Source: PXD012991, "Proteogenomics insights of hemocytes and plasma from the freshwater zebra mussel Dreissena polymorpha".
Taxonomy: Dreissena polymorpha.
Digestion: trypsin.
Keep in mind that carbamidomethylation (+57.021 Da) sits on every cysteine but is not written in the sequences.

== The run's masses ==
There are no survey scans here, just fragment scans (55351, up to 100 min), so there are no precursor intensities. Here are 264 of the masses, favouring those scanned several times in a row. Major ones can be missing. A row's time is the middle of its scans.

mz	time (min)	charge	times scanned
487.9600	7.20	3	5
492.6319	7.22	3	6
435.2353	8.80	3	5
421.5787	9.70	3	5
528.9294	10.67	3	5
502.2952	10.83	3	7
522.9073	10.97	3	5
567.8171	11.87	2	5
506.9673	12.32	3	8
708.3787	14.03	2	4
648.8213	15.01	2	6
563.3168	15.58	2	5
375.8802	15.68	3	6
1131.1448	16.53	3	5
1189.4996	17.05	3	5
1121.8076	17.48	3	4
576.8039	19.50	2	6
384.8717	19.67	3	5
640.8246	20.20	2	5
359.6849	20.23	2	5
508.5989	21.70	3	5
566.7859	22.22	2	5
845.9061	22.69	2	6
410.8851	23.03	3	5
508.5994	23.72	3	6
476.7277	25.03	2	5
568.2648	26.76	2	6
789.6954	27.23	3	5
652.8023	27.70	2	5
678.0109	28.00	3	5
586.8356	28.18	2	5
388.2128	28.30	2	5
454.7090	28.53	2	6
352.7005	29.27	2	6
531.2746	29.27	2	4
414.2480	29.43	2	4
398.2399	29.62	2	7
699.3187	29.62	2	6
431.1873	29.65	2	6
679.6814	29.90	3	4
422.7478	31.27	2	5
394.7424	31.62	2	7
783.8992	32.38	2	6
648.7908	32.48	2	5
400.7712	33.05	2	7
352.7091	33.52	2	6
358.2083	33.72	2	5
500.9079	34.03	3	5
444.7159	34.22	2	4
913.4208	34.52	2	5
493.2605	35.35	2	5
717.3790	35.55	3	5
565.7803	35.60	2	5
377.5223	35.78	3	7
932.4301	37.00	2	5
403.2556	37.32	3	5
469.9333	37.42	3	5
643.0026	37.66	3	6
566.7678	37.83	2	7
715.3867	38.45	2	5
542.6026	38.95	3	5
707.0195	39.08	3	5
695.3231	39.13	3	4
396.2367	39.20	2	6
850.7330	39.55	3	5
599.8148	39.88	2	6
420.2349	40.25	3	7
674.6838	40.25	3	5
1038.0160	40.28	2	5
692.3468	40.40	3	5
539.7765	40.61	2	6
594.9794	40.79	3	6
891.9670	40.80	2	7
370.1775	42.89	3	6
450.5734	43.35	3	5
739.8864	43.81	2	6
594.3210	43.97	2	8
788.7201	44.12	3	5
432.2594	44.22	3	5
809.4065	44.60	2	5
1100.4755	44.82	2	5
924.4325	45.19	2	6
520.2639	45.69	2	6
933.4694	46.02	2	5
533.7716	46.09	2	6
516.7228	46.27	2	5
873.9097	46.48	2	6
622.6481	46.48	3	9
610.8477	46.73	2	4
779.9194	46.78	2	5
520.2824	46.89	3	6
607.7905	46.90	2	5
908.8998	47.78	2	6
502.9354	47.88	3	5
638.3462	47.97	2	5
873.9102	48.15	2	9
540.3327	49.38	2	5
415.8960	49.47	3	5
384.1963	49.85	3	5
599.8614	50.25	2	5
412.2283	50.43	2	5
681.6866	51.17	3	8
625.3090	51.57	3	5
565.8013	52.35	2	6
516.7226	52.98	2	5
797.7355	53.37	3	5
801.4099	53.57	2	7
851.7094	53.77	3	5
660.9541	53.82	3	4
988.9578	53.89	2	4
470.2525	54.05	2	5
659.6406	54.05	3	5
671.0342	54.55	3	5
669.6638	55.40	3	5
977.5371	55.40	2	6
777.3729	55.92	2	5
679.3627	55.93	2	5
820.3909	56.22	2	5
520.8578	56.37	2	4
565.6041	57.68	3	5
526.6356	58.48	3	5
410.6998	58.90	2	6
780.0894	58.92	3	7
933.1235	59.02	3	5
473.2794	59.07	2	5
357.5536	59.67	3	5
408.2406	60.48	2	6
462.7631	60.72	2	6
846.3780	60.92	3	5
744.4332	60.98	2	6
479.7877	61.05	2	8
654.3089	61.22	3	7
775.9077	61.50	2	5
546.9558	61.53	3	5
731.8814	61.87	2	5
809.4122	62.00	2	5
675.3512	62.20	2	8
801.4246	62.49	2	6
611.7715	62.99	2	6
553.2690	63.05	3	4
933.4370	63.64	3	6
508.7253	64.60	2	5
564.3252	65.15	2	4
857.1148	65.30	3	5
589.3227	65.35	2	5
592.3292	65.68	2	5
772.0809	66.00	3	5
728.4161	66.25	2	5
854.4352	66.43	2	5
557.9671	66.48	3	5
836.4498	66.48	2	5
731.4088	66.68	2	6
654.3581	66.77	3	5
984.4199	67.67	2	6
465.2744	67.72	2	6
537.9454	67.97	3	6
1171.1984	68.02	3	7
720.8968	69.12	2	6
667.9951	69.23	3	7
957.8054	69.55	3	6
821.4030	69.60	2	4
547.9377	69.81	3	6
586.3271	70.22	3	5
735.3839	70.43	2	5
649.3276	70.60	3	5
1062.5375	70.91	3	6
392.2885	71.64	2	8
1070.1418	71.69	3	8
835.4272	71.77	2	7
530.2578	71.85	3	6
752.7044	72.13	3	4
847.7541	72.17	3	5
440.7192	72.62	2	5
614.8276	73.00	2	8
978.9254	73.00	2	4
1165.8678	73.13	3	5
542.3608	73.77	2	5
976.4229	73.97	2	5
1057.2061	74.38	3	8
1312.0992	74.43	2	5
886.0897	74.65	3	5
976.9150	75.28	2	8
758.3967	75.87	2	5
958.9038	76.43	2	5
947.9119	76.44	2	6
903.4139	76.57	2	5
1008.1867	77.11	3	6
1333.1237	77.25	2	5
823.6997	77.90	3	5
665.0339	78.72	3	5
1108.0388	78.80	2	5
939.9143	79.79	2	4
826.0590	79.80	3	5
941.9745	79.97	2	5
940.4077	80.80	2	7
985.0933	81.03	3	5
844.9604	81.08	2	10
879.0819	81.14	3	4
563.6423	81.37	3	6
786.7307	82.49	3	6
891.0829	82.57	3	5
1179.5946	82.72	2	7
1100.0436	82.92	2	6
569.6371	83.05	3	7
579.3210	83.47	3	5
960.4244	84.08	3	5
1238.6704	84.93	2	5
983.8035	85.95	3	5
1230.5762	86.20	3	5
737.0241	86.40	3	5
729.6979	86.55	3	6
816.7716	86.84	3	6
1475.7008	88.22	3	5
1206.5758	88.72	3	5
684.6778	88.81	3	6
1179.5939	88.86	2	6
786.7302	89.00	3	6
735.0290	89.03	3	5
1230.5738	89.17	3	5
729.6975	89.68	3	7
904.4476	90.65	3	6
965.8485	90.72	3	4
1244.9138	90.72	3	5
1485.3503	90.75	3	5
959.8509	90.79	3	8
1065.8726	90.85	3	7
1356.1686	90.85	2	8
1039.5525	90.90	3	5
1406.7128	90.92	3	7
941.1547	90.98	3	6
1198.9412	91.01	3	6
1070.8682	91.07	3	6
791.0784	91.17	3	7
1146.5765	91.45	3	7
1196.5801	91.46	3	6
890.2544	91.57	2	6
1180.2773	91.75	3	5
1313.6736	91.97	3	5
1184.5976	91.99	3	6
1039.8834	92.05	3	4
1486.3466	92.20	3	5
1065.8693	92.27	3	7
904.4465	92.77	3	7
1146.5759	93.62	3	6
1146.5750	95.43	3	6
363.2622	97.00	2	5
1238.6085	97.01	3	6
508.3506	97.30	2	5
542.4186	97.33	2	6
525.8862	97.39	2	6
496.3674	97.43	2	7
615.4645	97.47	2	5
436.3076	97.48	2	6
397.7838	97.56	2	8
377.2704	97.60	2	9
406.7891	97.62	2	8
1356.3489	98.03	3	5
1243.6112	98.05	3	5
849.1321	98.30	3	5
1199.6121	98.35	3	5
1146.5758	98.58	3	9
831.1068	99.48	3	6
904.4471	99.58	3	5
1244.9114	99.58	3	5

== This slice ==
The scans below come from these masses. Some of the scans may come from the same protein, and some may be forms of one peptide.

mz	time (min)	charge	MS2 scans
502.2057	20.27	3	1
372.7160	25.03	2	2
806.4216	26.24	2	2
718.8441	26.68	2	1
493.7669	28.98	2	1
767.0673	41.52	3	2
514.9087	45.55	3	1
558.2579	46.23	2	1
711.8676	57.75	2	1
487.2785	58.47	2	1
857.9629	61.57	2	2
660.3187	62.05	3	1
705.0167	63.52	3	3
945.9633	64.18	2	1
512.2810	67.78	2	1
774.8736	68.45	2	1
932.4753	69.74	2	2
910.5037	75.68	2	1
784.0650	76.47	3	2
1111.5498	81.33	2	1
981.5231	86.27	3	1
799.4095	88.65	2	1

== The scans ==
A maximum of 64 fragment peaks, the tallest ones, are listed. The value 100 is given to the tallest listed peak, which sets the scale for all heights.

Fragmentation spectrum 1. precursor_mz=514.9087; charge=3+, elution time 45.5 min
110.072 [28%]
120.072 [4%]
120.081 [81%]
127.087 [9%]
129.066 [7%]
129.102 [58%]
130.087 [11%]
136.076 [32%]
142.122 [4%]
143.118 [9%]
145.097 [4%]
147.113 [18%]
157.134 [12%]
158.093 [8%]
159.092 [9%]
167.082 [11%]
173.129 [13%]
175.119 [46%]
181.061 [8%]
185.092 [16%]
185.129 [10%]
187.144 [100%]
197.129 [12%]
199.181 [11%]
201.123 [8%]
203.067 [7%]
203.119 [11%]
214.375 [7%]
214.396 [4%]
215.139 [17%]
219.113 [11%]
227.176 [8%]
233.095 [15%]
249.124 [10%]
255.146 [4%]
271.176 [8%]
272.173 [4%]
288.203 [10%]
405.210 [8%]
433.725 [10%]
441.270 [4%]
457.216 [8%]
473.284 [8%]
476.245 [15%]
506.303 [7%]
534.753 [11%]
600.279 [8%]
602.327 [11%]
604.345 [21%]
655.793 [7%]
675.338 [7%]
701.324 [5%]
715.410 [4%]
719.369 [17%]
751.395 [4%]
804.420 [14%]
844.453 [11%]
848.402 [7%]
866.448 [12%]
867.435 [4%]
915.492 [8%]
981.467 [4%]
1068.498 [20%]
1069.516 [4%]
Leading candidate: TIEMSDFDKATER (99%)
From: AAA+ ATPase domain-containing protein (DPMN_169694, A0A9D4DVQ0)
Annotated peaks:
ion	m/z
imm F	120.08
y1-NH3	158.09
y1	175.12
a2	187.14
b2-H2O	197.13
int. SD	203.07
b2	215.14
y3	405.21
y7^2+	433.73
b4-H2O	457.22
y4	476.25
y9^2+	534.75
y10^2+	600.28
y5	604.35
y11-H2O^2+	655.79
y6	719.37
y7	866.45
y8	981.47
y9	1068.50

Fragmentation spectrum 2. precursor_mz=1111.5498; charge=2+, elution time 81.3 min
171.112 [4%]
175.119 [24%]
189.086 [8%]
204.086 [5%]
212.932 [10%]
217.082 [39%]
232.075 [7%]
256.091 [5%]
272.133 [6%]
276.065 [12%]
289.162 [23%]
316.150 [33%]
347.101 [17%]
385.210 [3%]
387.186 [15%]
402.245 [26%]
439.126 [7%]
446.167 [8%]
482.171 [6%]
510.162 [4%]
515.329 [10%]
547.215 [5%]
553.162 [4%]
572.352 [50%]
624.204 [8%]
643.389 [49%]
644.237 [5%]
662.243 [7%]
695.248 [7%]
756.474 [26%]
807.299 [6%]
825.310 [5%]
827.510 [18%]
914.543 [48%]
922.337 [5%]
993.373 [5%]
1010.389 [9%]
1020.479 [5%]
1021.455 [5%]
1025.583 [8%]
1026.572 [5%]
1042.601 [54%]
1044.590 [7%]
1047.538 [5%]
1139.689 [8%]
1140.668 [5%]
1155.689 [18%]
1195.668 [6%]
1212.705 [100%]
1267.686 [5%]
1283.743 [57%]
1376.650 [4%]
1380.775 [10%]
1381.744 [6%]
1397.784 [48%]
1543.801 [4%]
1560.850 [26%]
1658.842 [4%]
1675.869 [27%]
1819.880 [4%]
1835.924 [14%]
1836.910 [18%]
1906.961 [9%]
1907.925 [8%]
Leading candidate: SEVACDYNAGLQSALAGLINR (99%)
From: Endoglucanase (DPMN_065642, A0A9D3YWV0)
Annotated peaks:
ion	m/z
int. VA	171.11
y1	175.12
a2	189.09
b2	217.08
int. AC	232.08
y2-NH3	272.13
int. CD	276.07
y2	289.16
b3	316.15
int. ACD	347.10
b4	387.19
y3	402.25
int. CDY	439.13
int. VACD	446.17
int. ACDY	510.16
y4	515.33
b5	547.22
y5	572.35
y6	643.39
b6-H2O	644.24
b6	662.24
y7	756.47
b7-H2O	807.30
b7	825.31
y8	827.51
y9	914.54
b9	1010.39
y10-NH3	1025.58
y10	1042.60
y11	1155.69
y12	1212.71
y13	1283.74
y14	1397.78
y15	1560.85
y16-NH3	1658.84
y16	1675.87
y18	1906.96

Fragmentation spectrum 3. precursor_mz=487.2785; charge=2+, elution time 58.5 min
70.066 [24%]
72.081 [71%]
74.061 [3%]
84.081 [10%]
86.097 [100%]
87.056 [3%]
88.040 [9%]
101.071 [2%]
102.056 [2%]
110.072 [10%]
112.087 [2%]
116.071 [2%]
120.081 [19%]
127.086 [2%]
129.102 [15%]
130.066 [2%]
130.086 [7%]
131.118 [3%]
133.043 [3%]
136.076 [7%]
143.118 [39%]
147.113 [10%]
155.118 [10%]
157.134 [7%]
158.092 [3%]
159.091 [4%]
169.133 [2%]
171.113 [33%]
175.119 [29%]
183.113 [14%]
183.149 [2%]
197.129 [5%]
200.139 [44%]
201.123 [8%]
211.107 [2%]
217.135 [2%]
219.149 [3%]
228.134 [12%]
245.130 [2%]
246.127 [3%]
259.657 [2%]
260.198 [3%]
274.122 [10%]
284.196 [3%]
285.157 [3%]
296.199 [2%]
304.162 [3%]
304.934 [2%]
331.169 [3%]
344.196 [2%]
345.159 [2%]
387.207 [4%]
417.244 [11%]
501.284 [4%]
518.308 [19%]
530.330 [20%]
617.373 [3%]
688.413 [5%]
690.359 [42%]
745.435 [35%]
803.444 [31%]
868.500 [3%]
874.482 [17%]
Leading candidate: VALCLLER (99%)
From: AAA+ ATPase domain-containing protein (DPMN_169694, A0A9D4DVQ0)
Annotated peaks:
ion	m/z
imm V	72.08
imm L/I	86.10
imm E	102.06
imm R-NH3	112.09
imm C(cam)	133.04
a2	143.12
y1-NH3	158.09
b2	171.11
y1	175.12
int. LC-CO	246.13
int. LC	274.12
b3	284.20
y2	304.16
int. ALC	345.16
int. LCL	387.21
y3	417.24
y4	530.33
y5	690.36
y6	803.44
y7	874.48

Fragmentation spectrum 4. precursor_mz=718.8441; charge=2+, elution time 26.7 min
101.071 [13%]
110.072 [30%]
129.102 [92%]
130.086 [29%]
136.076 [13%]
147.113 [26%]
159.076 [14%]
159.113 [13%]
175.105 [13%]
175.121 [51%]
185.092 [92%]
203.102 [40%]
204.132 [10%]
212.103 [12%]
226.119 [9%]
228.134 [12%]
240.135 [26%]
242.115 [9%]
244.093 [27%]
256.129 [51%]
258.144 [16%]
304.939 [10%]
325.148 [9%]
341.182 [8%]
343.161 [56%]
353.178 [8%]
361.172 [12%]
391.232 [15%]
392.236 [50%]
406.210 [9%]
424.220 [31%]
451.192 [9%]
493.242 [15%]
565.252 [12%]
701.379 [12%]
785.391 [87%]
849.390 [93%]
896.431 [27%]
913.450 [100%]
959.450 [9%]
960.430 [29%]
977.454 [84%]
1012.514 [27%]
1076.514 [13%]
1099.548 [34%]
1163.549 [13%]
Leading candidate: TTASVQGNLNM[Oxidation]ER (99%)
From: VWFD domain-containing protein (DPMN_085264, A0A9D3YFR2)
Annotated peaks:
ion	m/z
imm Q	101.07
int. AS	159.08
a2	175.11
y1	175.12
b2-H2O	185.09
b2	203.10
int. VQ	228.13
int. ASV-H2O	240.14
b3-H2O	256.13
int. ASV	258.14
b4-H2O	343.16
b4	361.17
y3	451.19
y7-CH4SO	785.39
y7	849.39
y8-CH4SO	913.45
y8-H2O	959.45
y8-NH3	960.43
y8	977.45
y9-CH4SO	1012.51
y9	1076.51
y10-CH4SO	1099.55
y10	1163.55

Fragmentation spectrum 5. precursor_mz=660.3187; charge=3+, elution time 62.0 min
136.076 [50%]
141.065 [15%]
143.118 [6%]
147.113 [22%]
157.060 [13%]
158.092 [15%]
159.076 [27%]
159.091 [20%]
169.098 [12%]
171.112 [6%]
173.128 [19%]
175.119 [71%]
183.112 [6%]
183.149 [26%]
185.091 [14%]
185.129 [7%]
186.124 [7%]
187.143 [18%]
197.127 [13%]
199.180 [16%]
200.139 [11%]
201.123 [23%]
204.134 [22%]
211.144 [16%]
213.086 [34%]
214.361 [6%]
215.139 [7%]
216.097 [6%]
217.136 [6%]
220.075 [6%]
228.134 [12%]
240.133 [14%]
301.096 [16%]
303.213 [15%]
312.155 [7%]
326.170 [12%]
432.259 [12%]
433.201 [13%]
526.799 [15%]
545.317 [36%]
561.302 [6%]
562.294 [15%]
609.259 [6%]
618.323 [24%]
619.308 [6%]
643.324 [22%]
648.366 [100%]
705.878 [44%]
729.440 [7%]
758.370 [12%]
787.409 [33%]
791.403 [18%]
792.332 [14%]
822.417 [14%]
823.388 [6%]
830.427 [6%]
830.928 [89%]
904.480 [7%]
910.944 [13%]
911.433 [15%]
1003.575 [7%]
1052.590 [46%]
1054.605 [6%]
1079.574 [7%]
Leading candidate: ASCSYDSRPPEWALALR (99%)
From: Selenoprotein O (DPMN_127865, A0A9D4GYD4)
Annotated peaks:
ion	m/z
imm Y	136.08
b2-H2O	141.07
y1-NH3	158.09
b2	159.08
imm W	159.09
y1	175.12
int. AL	185.13
b3-H2O	301.10
y9^2+	526.80
y11^2+	648.37
y12^2+	705.88
y6	729.44
y13^2+	787.41
y14-NH3^2+	822.42
y14^2+	830.93
y15^2+	910.94
y9	1052.59

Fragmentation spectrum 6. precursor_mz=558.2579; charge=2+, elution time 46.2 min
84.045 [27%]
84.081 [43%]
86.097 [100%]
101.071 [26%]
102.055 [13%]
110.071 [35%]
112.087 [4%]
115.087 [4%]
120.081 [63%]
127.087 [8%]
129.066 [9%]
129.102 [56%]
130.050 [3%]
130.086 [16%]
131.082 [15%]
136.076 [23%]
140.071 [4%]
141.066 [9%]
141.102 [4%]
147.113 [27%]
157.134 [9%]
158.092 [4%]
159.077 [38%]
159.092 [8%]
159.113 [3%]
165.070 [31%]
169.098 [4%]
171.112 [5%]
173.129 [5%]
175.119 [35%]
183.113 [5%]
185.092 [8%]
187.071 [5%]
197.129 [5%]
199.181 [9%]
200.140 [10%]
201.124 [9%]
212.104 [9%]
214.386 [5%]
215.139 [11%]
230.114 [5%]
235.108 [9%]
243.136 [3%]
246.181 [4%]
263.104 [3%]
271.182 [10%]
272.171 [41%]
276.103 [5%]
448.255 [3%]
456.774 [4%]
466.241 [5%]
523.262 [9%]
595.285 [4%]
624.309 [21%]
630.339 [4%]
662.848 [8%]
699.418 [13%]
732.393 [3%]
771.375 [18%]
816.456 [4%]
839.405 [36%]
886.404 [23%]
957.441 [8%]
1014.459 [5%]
Leading candidate: TGADFTNSFR (99%)
From: Selenoprotein O (DPMN_127865, A0A9D4GYD4)
Annotated peaks:
ion	m/z
imm R-NH3	112.09
imm F	120.08
a2	131.08
b2-H2O	141.07
y1-NH3	158.09
b2	159.08
y1	175.12
b3-H2O	212.10
b3	230.11
y4	523.26
y5	624.31
y6	771.38
y7	886.40
y8	957.44
y9	1014.46

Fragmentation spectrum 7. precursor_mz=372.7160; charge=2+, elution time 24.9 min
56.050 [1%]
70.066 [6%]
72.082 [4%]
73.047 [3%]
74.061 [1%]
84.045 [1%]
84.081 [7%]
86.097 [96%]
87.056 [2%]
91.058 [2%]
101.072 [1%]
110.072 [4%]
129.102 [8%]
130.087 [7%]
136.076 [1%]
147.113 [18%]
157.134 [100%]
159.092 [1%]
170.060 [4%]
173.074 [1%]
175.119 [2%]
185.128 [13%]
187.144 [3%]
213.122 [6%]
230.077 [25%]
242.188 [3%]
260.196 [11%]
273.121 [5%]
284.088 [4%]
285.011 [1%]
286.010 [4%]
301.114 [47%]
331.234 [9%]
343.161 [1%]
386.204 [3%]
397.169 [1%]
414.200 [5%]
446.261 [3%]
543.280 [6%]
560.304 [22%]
Leading candidate: LANDALK (98%)
From: Dynein heavy chain linker domain-containing protein (DPMN_059104, A0A9D4C2Y7)
Annotated peaks:
ion	m/z
imm K-NH3	84.08
imm L/I	86.10
imm N	87.06
y1-H2O	129.10
y1-NH3	130.09
y1	147.11
a2	157.13
b2	185.13
int. ND	230.08
y2-H2O	242.19
y2	260.20
int. AND	301.11
y3	331.23
a4	386.20
b4-NH3	397.17
b4	414.20
y4	446.26
y5-NH3	543.28
y5	560.30

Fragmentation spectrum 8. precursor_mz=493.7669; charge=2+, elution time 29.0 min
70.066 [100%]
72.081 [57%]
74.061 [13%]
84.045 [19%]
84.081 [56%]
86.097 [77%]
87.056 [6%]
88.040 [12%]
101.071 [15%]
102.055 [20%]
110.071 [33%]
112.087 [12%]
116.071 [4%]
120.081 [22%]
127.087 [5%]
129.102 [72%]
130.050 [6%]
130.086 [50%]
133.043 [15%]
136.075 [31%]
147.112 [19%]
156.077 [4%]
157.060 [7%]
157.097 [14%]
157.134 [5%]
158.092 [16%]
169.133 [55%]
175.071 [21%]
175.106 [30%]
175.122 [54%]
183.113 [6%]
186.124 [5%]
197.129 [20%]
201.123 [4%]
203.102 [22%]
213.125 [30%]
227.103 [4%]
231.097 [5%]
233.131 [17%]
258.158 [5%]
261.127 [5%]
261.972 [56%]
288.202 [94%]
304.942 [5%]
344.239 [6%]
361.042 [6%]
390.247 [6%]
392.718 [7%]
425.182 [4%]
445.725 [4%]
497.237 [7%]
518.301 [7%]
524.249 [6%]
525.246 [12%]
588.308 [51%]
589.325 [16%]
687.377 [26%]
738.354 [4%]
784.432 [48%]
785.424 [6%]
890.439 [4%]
Leading candidate: TTPVNADIR (98%)
From: TBC1 domain family member 15 (DPMN_040920, A0A9D4CYG3)
Annotated peaks:
ion	m/z
imm P	70.07
imm V	72.08
a1	74.06
imm L/I	86.10
imm N	87.06
imm D	88.04
imm R-NH3	112.09
y1-NH3	158.09
int. PV-CO	169.13
a2	175.11
int. PV	197.13
b2	203.10
y2	288.20
y7^2+	392.72
int. PVNAD	497.24
y5	588.31
y6	687.38
y7	784.43

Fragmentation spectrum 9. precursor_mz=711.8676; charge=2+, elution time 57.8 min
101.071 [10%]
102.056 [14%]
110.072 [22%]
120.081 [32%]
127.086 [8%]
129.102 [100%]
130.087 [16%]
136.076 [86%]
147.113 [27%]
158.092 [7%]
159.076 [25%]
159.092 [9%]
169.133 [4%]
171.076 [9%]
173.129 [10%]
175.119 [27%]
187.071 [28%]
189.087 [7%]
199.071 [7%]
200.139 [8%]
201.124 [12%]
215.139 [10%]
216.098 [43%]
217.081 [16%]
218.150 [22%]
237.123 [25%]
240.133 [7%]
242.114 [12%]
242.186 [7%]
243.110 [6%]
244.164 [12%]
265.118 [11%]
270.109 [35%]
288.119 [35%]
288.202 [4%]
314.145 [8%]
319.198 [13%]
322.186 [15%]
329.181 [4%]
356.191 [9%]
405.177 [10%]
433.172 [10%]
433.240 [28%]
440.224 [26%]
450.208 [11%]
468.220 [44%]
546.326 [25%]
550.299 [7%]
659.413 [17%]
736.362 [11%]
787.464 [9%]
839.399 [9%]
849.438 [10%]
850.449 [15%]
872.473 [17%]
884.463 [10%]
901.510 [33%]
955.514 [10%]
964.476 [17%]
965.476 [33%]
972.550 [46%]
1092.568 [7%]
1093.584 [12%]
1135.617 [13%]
Leading candidate: DATYANQLLNTAK (99%)
From: Endoglucanase (DPMN_065642, A0A9D3YWV0)
Annotated peaks:
ion	m/z
imm Q	101.07
y1-H2O	129.10
y1-NH3	130.09
imm Y	136.08
y1	147.11
a2	159.08
b2	187.07
y2-H2O	200.14
y2-NH3	201.12
int. NT	216.10
y2	218.15
int. TY-CO	237.12
int. NQ	243.11
int. TY	265.12
b3-H2O	270.11
b3	288.12
int. ANQ	314.15
y3	319.20
int. LNT	329.18
int. NQL	356.19
b4-H2O	433.17
y4	433.24
y5	546.33
y6	659.41
y7	787.46
y8	901.51
y9-NH3	955.51
y9	972.55
y10	1135.62

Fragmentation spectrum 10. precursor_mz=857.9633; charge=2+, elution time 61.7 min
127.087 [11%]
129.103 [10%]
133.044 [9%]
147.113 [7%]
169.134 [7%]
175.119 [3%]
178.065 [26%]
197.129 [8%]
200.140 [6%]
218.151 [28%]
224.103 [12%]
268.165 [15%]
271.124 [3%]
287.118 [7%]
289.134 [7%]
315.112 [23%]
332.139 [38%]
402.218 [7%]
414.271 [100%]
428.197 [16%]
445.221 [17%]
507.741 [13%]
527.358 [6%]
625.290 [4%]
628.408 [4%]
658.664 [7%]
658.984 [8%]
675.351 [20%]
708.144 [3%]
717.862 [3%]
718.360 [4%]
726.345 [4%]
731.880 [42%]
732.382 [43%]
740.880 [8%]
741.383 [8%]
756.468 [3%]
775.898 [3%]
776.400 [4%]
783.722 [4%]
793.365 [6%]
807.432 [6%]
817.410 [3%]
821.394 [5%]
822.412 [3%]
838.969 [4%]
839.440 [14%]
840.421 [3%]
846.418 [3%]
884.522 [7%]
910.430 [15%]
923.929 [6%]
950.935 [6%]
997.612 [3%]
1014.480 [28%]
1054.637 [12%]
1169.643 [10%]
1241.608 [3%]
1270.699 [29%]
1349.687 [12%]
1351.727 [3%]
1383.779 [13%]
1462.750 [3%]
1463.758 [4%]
Leading candidate: no confident match

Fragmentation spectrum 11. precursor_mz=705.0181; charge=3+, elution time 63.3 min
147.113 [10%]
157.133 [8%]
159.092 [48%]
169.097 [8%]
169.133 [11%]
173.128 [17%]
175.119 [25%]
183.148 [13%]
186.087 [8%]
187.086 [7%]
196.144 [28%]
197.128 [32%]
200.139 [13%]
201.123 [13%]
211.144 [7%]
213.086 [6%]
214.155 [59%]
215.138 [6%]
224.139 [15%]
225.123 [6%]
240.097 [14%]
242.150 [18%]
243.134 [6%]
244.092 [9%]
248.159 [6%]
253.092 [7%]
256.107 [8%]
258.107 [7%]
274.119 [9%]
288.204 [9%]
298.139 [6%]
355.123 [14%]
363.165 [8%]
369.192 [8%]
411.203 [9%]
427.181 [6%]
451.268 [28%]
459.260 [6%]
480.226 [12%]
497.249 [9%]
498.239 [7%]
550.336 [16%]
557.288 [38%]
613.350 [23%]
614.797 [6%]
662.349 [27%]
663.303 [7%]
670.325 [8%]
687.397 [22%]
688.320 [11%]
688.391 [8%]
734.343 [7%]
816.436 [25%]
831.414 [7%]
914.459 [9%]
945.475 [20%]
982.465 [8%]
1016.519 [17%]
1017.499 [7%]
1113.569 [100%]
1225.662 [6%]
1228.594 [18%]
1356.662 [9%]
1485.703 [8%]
Leading candidate: QIWSIEQDPAEEHVYIR (75%)
Annotated peaks:
ion	m/z
imm W	159.09
int. PA	169.10
int. SI-CO	173.13
y1	175.12
int. SI	201.12
int. DP	213.09
a2	214.16
int. IE-CO	215.14
b2-H2O	224.14
b2-NH3	225.12
int. EQ-H2O	240.10
b2	242.15
int. IE	243.13
int. QD	244.09
int. WS-H2O	256.11
int. EQ	258.11
int. WS	274.12
y2	288.20
int. PAE	298.14
b3-NH3	411.20
int. PAEE	427.18
y3	451.27
b4-H2O	497.25
b4-NH3	498.24
y4	550.34
y9^2+	557.29
y10^2+	614.80
y11-NH3^2+	670.33
y5	687.40
y12-H2O^2+	734.34
y6	816.44
y7	945.48
b8-H2O	982.47
y8	1016.52
y9	1113.57
y10	1228.59
y11	1356.66
y12	1485.70

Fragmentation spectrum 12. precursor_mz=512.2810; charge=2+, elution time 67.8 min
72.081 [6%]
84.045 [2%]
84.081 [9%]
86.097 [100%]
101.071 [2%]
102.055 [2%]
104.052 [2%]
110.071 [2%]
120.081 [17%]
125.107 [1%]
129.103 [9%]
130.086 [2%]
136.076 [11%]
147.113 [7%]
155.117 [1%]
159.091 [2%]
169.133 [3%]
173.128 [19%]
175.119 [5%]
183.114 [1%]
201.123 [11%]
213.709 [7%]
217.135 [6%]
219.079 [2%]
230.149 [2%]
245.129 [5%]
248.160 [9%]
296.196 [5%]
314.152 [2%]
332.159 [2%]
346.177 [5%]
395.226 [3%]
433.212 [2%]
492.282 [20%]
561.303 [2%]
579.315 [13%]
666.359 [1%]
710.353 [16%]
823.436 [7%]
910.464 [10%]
Leading candidate: LSIMSPFTK (99%)
From: VWFD domain-containing protein (DPMN_085264, A0A9D3YFR2)
Annotated peaks:
ion	m/z
imm K-NH3	84.08
imm L/I	86.10
imm M	104.05
imm F	120.08
y1-H2O	129.10
y1-NH3	130.09
y1	147.11
a2	173.13
b2-H2O	183.11
b2	201.12
int. PF-CO	217.14
int. MS	219.08
y2-H2O	230.15
int. PF	245.13
y2	248.16
b3-H2O	296.20
int. SPF-H2O	314.15
int. SPF	332.16
int. PFT	346.18
y3	395.23
y4	492.28
y5-H2O	561.30
y5	579.32
y6	710.35
y7	823.44
y8	910.46

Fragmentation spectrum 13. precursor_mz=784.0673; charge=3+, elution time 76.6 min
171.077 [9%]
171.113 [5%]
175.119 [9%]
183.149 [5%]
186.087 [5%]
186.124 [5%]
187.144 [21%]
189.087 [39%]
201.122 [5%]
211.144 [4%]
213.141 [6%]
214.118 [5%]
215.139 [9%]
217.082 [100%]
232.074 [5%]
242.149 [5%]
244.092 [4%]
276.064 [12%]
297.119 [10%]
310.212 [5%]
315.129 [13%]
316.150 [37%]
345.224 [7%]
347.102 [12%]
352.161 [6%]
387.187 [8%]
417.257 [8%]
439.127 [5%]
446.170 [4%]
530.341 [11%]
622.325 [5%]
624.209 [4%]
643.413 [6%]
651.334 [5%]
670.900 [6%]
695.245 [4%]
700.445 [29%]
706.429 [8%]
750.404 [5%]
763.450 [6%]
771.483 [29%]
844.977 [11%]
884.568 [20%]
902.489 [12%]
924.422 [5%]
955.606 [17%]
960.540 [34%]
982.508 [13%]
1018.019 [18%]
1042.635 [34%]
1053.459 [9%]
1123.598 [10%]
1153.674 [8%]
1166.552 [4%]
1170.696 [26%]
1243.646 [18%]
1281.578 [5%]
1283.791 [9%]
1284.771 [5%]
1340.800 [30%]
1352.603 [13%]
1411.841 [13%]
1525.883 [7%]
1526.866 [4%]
Relative to scan 2, the neutral mass is about 128.10 Da heavier. Recurring here: scan 2's b2, b3 and b4. Moved by the same mass: that scan's y2 to 417.26 (y3 here), y3 to 530.34 (y4 here), y5 to 700.45 (y6 here), y6 to 771.48 (y7 here), y7 to 884.57 (y8 here).
Leading candidate: SEVACDYNAGLQSALAGLINRK (99%)
From: Endoglucanase (DPMN_065642, A0A9D3YWV0)
Annotated peaks:
ion	m/z
int. VA	171.11
int. NA	186.09
a2	189.09
b2	217.08
int. AC	232.07
int. LQ	242.15
int. CD	276.06
b3	316.15
int. ACD	347.10
b4	387.19
y3	417.26
int. CDY	439.13
int. VACD	446.17
y4	530.34
y13^2+	670.90
y6	700.45
y14^2+	706.43
y15^2+	763.45
y7	771.48
y16^2+	844.98
y8	884.57
y17^2+	902.49
y9	955.61
y18^2+	982.51
y19^2+	1018.02
y10	1042.64
y11-NH3	1153.67
y11	1170.70
y12	1283.79
y13	1340.80
y14	1411.84
y15	1525.88

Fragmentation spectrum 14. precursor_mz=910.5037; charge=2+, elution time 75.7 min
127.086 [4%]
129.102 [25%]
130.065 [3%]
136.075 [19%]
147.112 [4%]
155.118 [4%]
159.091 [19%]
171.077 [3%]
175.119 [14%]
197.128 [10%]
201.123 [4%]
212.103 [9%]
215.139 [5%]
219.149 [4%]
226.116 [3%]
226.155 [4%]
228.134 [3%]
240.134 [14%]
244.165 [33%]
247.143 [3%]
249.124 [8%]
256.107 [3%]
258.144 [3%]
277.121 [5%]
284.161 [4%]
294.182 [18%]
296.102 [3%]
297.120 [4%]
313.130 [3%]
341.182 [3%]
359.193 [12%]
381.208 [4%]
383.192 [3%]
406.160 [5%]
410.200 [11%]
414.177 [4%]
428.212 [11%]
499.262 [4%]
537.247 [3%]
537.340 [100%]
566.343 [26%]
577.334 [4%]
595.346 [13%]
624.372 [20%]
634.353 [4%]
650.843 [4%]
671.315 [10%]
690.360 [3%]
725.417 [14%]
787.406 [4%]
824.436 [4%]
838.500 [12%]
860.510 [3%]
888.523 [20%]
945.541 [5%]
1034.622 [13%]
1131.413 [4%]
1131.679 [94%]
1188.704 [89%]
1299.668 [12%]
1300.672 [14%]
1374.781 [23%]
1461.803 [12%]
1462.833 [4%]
Leading candidate: GSITSWGPPVLTSPPVPK (99%)
From: Endoglucanase (DPMN_065642, A0A9D3YWV0)
Annotated peaks:
ion	m/z
y1-H2O	129.10
y1	147.11
imm W	159.09
int. PV	197.13
int. SI	201.12
int. IT	215.14
y2-H2O	226.16
b3-H2O	240.13
y2	244.17
b3	258.14
int. PPV	294.18
b4-H2O	341.18
b4	359.19
int. TSPP	383.19
b5-H2O	428.21
y5	537.34
y11^2+	566.34
int. PPVLTS	595.35
y6	624.37
b7-H2O	671.32
y7	725.42
y8	838.50
y10	1034.62
y11	1131.68
y12	1188.70
y13	1374.78
y14	1461.80

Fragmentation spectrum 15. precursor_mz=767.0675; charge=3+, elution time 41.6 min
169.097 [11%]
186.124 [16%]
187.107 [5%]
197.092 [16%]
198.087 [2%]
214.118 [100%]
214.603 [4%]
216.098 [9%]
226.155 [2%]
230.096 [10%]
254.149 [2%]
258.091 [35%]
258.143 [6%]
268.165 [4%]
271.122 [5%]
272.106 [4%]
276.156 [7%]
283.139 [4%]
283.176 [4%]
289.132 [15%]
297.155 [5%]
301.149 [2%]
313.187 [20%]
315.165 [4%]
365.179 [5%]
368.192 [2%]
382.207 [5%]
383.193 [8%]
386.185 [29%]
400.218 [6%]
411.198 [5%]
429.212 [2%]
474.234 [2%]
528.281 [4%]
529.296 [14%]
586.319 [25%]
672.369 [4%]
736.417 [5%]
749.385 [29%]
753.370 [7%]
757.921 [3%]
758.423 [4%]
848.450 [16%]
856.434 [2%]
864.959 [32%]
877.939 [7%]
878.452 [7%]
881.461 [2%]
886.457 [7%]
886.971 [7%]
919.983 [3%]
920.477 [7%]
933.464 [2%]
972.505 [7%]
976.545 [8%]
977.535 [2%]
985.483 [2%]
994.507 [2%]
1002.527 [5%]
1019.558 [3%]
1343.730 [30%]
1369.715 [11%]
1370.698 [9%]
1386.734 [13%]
Leading candidate: EQALEEQKLKEQQLAEQTR (60%)
From: Uncharacterized protein (DPMN_013672, A0A9D4N826), if the peptide is right
Annotated peaks:
ion	m/z
a3	301.15
y11^2+	672.37
y12^2+	736.42
b14^2+	848.45
y14^2+	864.96
y15-H2O^2+	920.48
y11	1343.73

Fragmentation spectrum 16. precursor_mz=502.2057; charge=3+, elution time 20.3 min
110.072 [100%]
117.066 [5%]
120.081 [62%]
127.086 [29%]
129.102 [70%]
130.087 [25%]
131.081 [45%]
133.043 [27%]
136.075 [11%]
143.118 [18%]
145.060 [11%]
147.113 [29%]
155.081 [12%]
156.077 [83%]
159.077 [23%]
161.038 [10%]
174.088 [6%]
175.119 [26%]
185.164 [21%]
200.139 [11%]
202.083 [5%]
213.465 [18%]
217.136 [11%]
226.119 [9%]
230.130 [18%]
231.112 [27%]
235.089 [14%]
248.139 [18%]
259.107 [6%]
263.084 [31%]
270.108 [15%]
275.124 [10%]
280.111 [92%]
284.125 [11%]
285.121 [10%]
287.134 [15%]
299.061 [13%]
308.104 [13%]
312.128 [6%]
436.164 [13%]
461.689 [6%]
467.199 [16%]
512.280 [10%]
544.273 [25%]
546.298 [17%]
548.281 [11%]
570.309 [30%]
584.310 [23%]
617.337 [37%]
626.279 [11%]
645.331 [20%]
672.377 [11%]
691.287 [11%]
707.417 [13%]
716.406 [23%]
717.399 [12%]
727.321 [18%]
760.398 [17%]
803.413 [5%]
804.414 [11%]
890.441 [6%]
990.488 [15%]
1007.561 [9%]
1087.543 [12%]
Leading candidate: CFQFGSSSHSSHH (99%)
From: Uncharacterized protein (DPMN_093801, A0A9D4L6F1)
Annotated peaks:
ion	m/z
imm H	110.07
imm F	120.08
a1	133.04
y1	156.08
y2-H2O	275.12
a2	280.11
b2	308.10
int. SSH	312.13
b3	436.16
y9^2+	461.69
y4	467.20
y6	691.29

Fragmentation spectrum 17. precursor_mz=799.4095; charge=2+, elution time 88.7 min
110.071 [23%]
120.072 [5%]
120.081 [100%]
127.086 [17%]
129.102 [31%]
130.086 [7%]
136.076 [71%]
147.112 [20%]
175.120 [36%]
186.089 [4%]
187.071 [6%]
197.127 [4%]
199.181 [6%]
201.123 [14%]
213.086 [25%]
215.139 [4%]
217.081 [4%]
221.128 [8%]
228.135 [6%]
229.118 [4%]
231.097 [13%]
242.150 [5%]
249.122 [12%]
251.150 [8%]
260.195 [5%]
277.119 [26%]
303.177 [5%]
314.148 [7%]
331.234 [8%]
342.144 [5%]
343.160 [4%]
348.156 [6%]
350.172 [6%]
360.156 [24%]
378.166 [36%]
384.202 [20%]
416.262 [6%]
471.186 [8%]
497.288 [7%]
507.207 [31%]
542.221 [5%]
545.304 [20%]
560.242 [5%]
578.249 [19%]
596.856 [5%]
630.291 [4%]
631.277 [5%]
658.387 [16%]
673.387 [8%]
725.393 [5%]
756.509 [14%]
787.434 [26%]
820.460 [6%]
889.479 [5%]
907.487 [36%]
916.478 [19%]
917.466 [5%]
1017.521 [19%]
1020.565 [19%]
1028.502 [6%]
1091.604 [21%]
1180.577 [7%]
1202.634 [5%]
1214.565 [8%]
Leading candidate: [Acetyl]-STFEALSFDNLALK (99%)
From: Selenoprotein O (DPMN_127865, A0A9D4GYD4)
Annotated peaks:
ion	m/z
imm F	120.08
y1-H2O	129.10
y1-NH3	130.09
y1	147.11
int. LS	201.12
b2-H2O	213.09
int. TF-CO	221.13
int. NL	228.14
b2	231.10
int. TF	249.12
y2	260.20
int. FE	277.12
y3	331.23
int. DNL	343.16
int. FEA	348.16
a3	350.17
b3-H2O	360.16
b3	378.17
b4	507.21
b5-H2O	560.24
b5	578.25
y6	673.39
y7	820.46
y8-H2O	889.48
y8	907.49
y9	1020.57
y10	1091.60
y11-H2O	1202.63

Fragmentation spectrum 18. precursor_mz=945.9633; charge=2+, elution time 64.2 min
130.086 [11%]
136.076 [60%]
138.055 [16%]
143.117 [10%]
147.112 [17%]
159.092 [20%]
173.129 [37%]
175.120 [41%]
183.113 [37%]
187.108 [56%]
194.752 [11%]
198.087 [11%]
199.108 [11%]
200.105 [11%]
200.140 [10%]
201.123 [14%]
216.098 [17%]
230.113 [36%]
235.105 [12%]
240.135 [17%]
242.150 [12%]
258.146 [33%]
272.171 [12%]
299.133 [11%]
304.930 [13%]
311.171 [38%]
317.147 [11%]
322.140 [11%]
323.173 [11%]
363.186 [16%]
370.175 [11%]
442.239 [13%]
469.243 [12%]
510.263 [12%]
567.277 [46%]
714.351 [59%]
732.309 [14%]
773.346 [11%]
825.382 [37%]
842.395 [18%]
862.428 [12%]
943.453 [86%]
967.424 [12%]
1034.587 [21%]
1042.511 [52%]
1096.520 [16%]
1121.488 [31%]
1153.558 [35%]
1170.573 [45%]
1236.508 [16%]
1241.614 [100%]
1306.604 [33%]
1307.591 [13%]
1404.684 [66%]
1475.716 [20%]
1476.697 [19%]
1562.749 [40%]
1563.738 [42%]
Leading candidate: VTQSAYAQVTQFGFSEK (99%)
From: AAA+ ATPase domain-containing protein (DPMN_169694, A0A9D4DVQ0)
Annotated peaks:
ion	m/z
y1-NH3	130.09
imm Y	136.08
y1	147.11
a2	173.13
b2-H2O	183.11
int. QS-H2O	198.09
int. AQ	200.11
b2	201.12
int. QS	216.10
int. TQ	230.11
int. AY	235.11
y2-H2O	258.15
int. TQS-H2O	299.13
b3-H2O	311.17
int. TQS	317.15
int. SAY	322.14
y3	363.19
b5-H2O	469.24
y4	510.26
y5	567.28
y6	714.35
y7-NH3	825.38
y7	842.40
y8	943.45
y9	1042.51
y10-NH3	1153.56
y10	1170.57
y11	1241.61
y12	1404.68
y13	1475.72
y14	1562.75

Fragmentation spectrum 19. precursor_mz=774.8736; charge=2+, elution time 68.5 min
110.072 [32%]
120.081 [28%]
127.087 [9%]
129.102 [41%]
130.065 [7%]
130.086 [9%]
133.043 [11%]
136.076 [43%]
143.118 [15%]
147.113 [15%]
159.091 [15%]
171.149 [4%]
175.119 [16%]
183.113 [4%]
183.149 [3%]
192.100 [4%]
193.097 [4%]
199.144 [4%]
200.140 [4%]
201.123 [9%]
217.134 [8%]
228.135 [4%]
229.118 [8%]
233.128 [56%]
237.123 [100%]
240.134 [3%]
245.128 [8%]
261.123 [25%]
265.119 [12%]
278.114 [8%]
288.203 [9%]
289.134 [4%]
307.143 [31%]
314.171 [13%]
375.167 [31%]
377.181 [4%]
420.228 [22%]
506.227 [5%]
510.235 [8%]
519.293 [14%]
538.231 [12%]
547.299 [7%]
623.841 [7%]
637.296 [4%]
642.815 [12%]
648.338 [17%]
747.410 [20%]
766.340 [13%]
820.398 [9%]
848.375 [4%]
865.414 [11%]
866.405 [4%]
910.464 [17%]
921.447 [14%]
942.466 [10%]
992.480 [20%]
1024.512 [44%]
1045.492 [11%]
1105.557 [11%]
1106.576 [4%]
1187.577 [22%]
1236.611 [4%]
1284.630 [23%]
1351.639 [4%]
Leading candidate: TYPYNYVEVLCK (99%)
From: Endoglucanase (DPMN_065642, A0A9D3YWV0)
Annotated peaks:
ion	m/z
y1-H2O	129.10
y1-NH3	130.09
imm C(cam)	133.04
imm Y	136.08
y1	147.11
int. VE-CO	201.12
int. VE	229.12
int. YP-CO	233.13
a2	237.12
int. YP	261.12
b2	265.12
int. YN	278.11
y2-H2O	289.13
y2	307.14
int. PYN	375.17
int. NYV	377.18
y3	420.23
int. NYVE	506.23
y4	519.29
int. YPYN	538.23
int. PYNYV	637.30
y10^2+	642.82
y5	648.34
y6	747.41
int. PYNYVE	766.34
y7	910.46
y8	1024.51
y9	1187.58
y10	1284.63

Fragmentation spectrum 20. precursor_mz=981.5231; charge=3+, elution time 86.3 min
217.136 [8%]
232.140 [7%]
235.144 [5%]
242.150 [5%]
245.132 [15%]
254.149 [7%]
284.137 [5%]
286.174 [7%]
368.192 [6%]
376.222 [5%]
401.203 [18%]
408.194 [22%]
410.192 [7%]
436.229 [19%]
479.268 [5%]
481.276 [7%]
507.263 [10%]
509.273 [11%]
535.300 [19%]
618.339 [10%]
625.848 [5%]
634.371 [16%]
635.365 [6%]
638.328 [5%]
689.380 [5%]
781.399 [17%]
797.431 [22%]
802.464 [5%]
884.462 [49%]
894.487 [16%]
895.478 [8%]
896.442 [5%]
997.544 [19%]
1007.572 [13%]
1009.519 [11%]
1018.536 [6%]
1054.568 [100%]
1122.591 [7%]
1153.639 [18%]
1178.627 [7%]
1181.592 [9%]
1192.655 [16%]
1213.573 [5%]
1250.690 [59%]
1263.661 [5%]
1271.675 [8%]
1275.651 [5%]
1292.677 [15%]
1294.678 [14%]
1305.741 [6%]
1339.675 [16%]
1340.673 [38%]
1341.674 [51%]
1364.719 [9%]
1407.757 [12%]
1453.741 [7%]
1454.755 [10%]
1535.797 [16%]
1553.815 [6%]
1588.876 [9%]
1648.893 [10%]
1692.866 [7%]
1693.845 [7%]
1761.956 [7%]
Leading candidate: TALDPAAQLHYILGNNPVGLSYVVGFGR (99%)
From: Endoglucanase (DPMN_065642, A0A9D3YWV0)
Annotated peaks:
ion	m/z
y2	232.14
int. QL	242.15
int. PVG	254.15
b3	286.17
int. PAAQ	368.19
b4	401.20
y4	436.23
int. PAAQL	481.28
y5	535.30
int. PAAQLH	618.34
y12^2+	625.85
y6	634.37
b15-NH3^2+	781.40
y7	797.43
y8	884.46
b17^2+	895.48
y9	997.54
b10	1018.54
y10	1054.57
y11	1153.64
y22-H2O^2+	1178.63
b11	1181.59
y12	1250.69
y24^2+	1271.68
b12	1294.68
y13	1364.72
b13	1407.76
y15	1535.80
y16	1648.89
b16	1692.87
y17	1761.96

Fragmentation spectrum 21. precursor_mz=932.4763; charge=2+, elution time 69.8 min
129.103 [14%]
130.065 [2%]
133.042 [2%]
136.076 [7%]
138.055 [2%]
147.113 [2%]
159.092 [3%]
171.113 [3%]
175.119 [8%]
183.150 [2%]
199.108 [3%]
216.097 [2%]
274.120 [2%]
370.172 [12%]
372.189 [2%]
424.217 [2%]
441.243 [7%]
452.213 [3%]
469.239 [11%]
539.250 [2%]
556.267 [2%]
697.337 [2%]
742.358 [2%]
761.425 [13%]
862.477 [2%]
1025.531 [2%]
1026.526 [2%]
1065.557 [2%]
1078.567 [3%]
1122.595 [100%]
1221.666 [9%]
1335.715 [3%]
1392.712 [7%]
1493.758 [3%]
Leading candidate: WSPTGNVPYTPGGLVYR (99%)
From: Endoglucanase (DPMN_065642, A0A9D3YWV0)
Annotated peaks:
ion	m/z
imm Y	136.08
imm W	159.09
int. GL	171.11
y1	175.12
int. PT	199.11
b2	274.12
int. PTGN	370.17
int. TGNV	372.19
int. PTGNV	469.24
b7	742.36
y7	761.43
y8	862.48
y9	1025.53
y9 isotope	1026.53
y10	1122.60
y11	1221.67
y12	1335.72
y13	1392.71
y14	1493.76

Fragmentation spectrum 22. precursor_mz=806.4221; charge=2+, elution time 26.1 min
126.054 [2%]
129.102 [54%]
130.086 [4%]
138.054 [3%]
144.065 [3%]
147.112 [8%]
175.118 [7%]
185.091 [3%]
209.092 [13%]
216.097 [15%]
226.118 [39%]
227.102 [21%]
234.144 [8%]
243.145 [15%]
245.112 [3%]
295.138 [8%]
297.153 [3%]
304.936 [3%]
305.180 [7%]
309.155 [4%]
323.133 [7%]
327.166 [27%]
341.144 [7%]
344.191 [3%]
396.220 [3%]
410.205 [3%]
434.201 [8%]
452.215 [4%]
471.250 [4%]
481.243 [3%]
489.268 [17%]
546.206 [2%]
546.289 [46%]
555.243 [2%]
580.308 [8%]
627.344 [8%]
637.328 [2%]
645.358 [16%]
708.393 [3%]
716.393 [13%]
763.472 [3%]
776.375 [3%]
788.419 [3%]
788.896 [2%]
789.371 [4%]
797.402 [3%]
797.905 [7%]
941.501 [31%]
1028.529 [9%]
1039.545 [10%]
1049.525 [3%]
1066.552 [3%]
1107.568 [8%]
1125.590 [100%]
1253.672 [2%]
Leading candidate: [Acetyl]-TTNKPSPQAVGPSASK (99%)
From: Uncharacterized protein (DPMN_093801, A0A9D4L6F1)
Annotated peaks:
ion	m/z
y1-H2O	129.10
y1-NH3	130.09
b1	144.07
y1	147.11
int. PS	185.09
int. TN	216.10
int. PQ	226.12
b2-H2O	227.10
y2	234.14
int. NK	243.15
b2	245.11
int. PQA	297.15
y3	305.18
b3-H2O	341.14
int. TNK	344.19
int. PQAV	396.22
int. PSPQ	410.21
y10^2+	471.25
y5	489.27
y6	546.29
int. PSPQAV	580.31
y13^2+	627.34
y7	645.36
y8	716.39
precursor-H2O^2+	797.40
precursor-NH3^2+	797.91
y10	941.50
y11	1028.53
b10-NH3	1049.53
b10	1066.55
y12-H2O	1107.57
y12	1125.59
y13	1253.67

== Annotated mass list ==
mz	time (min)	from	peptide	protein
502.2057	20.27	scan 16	CFQFGSSSHSSHH	Uncharacterized protein (A0A9D4L6F1)
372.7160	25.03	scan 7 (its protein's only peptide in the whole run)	LANDALK	Dynein heavy chain linker domain-containing protein (A0A9D4C2Y7) (rests on one peptide)
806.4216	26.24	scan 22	[Acetyl]-TTNKPSPQAVGPSASK	Uncharacterized protein (A0A9D4L6F1)
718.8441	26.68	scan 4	TTASVQGNLNM[Oxidation]ER	VWFD domain-containing protein (A0A9D3YFR2)
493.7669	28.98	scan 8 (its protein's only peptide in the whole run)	TTPVNADIR	TBC1 domain family member 15 (A0A9D4CYG3) (rests on one peptide)
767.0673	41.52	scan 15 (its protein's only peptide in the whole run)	EQALEEQKLKEQQLAEQTR (uncertain)	Uncharacterized protein (A0A9D4N826), if the peptide is right (rests on one peptide)
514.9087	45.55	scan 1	TIEMSDFDKATER	AAA+ ATPase domain-containing protein (A0A9D4DVQ0)
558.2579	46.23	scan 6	TGADFTNSFR	Selenoprotein O (A0A9D4GYD4)
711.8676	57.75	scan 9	DATYANQLLNTAK	Endoglucanase (A0A9D3YWV0)
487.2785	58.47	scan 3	VALCLLER	AAA+ ATPase domain-containing protein (A0A9D4DVQ0)
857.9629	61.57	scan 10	unassigned	-
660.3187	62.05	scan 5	ASCSYDSRPPEWALALR	Selenoprotein O (A0A9D4GYD4)
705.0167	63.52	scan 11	QIWSIEQDPAEEHVYIR (uncertain)	-
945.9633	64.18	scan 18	VTQSAYAQVTQFGFSEK	AAA+ ATPase domain-containing protein (A0A9D4DVQ0)
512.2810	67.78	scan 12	LSIMSPFTK	VWFD domain-containing protein (A0A9D3YFR2)
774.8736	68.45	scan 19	TYPYNYVEVLCK	Endoglucanase (A0A9D3YWV0)
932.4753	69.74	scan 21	WSPTGNVPYTPGGLVYR	Endoglucanase (A0A9D3YWV0)
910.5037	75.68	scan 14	GSITSWGPPVLTSPPVPK	Endoglucanase (A0A9D3YWV0)
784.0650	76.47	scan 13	SEVACDYNAGLQSALAGLINRK	Endoglucanase (A0A9D3YWV0)
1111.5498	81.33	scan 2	SEVACDYNAGLQSALAGLINR	Endoglucanase (A0A9D3YWV0)
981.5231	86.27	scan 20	TALDPAAQLHYILGNNPVGLSYVVGFGR	Endoglucanase (A0A9D3YWV0)
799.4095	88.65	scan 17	[Acetyl]-STFEALSFDNLALK	Selenoprotein O (A0A9D4GYD4)

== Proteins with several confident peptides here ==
- Scans 1, 3 and 18: 3 peptides of AAA+ ATPase domain-containing protein (DPMN_169694, A0A9D4DVQ0). These scans cover residues 534-546, 649-665 and 722-729 of its 799 residues.
- Scans 2, 9, 13, 14, 19, 20 and 21: 7 peptides of Endoglucanase (DPMN_065642, A0A9D3YWV0). These scans cover residues 120-137, 219-230, 392-404, 506-522, 556-583 and 643-664 of its 668 residues.
- Scans 4 and 12: 2 peptides of VWFD domain-containing protein (DPMN_085264, A0A9D3YFR2). These scans cover residues 1231-1239 and 1946-1958 of its 3303 residues.
- Scans 5, 6 and 17: 3 peptides of Selenoprotein O (DPMN_127865, A0A9D4GYD4). These scans cover residues 2-15, 400-409 and 620-636 of its 638 residues.
- Scans 16 and 22: 2 peptides of Uncharacterized protein (DPMN_093801, A0A9D4L6F1). These scans cover residues 2-17 and 89-101 of its 101 residues.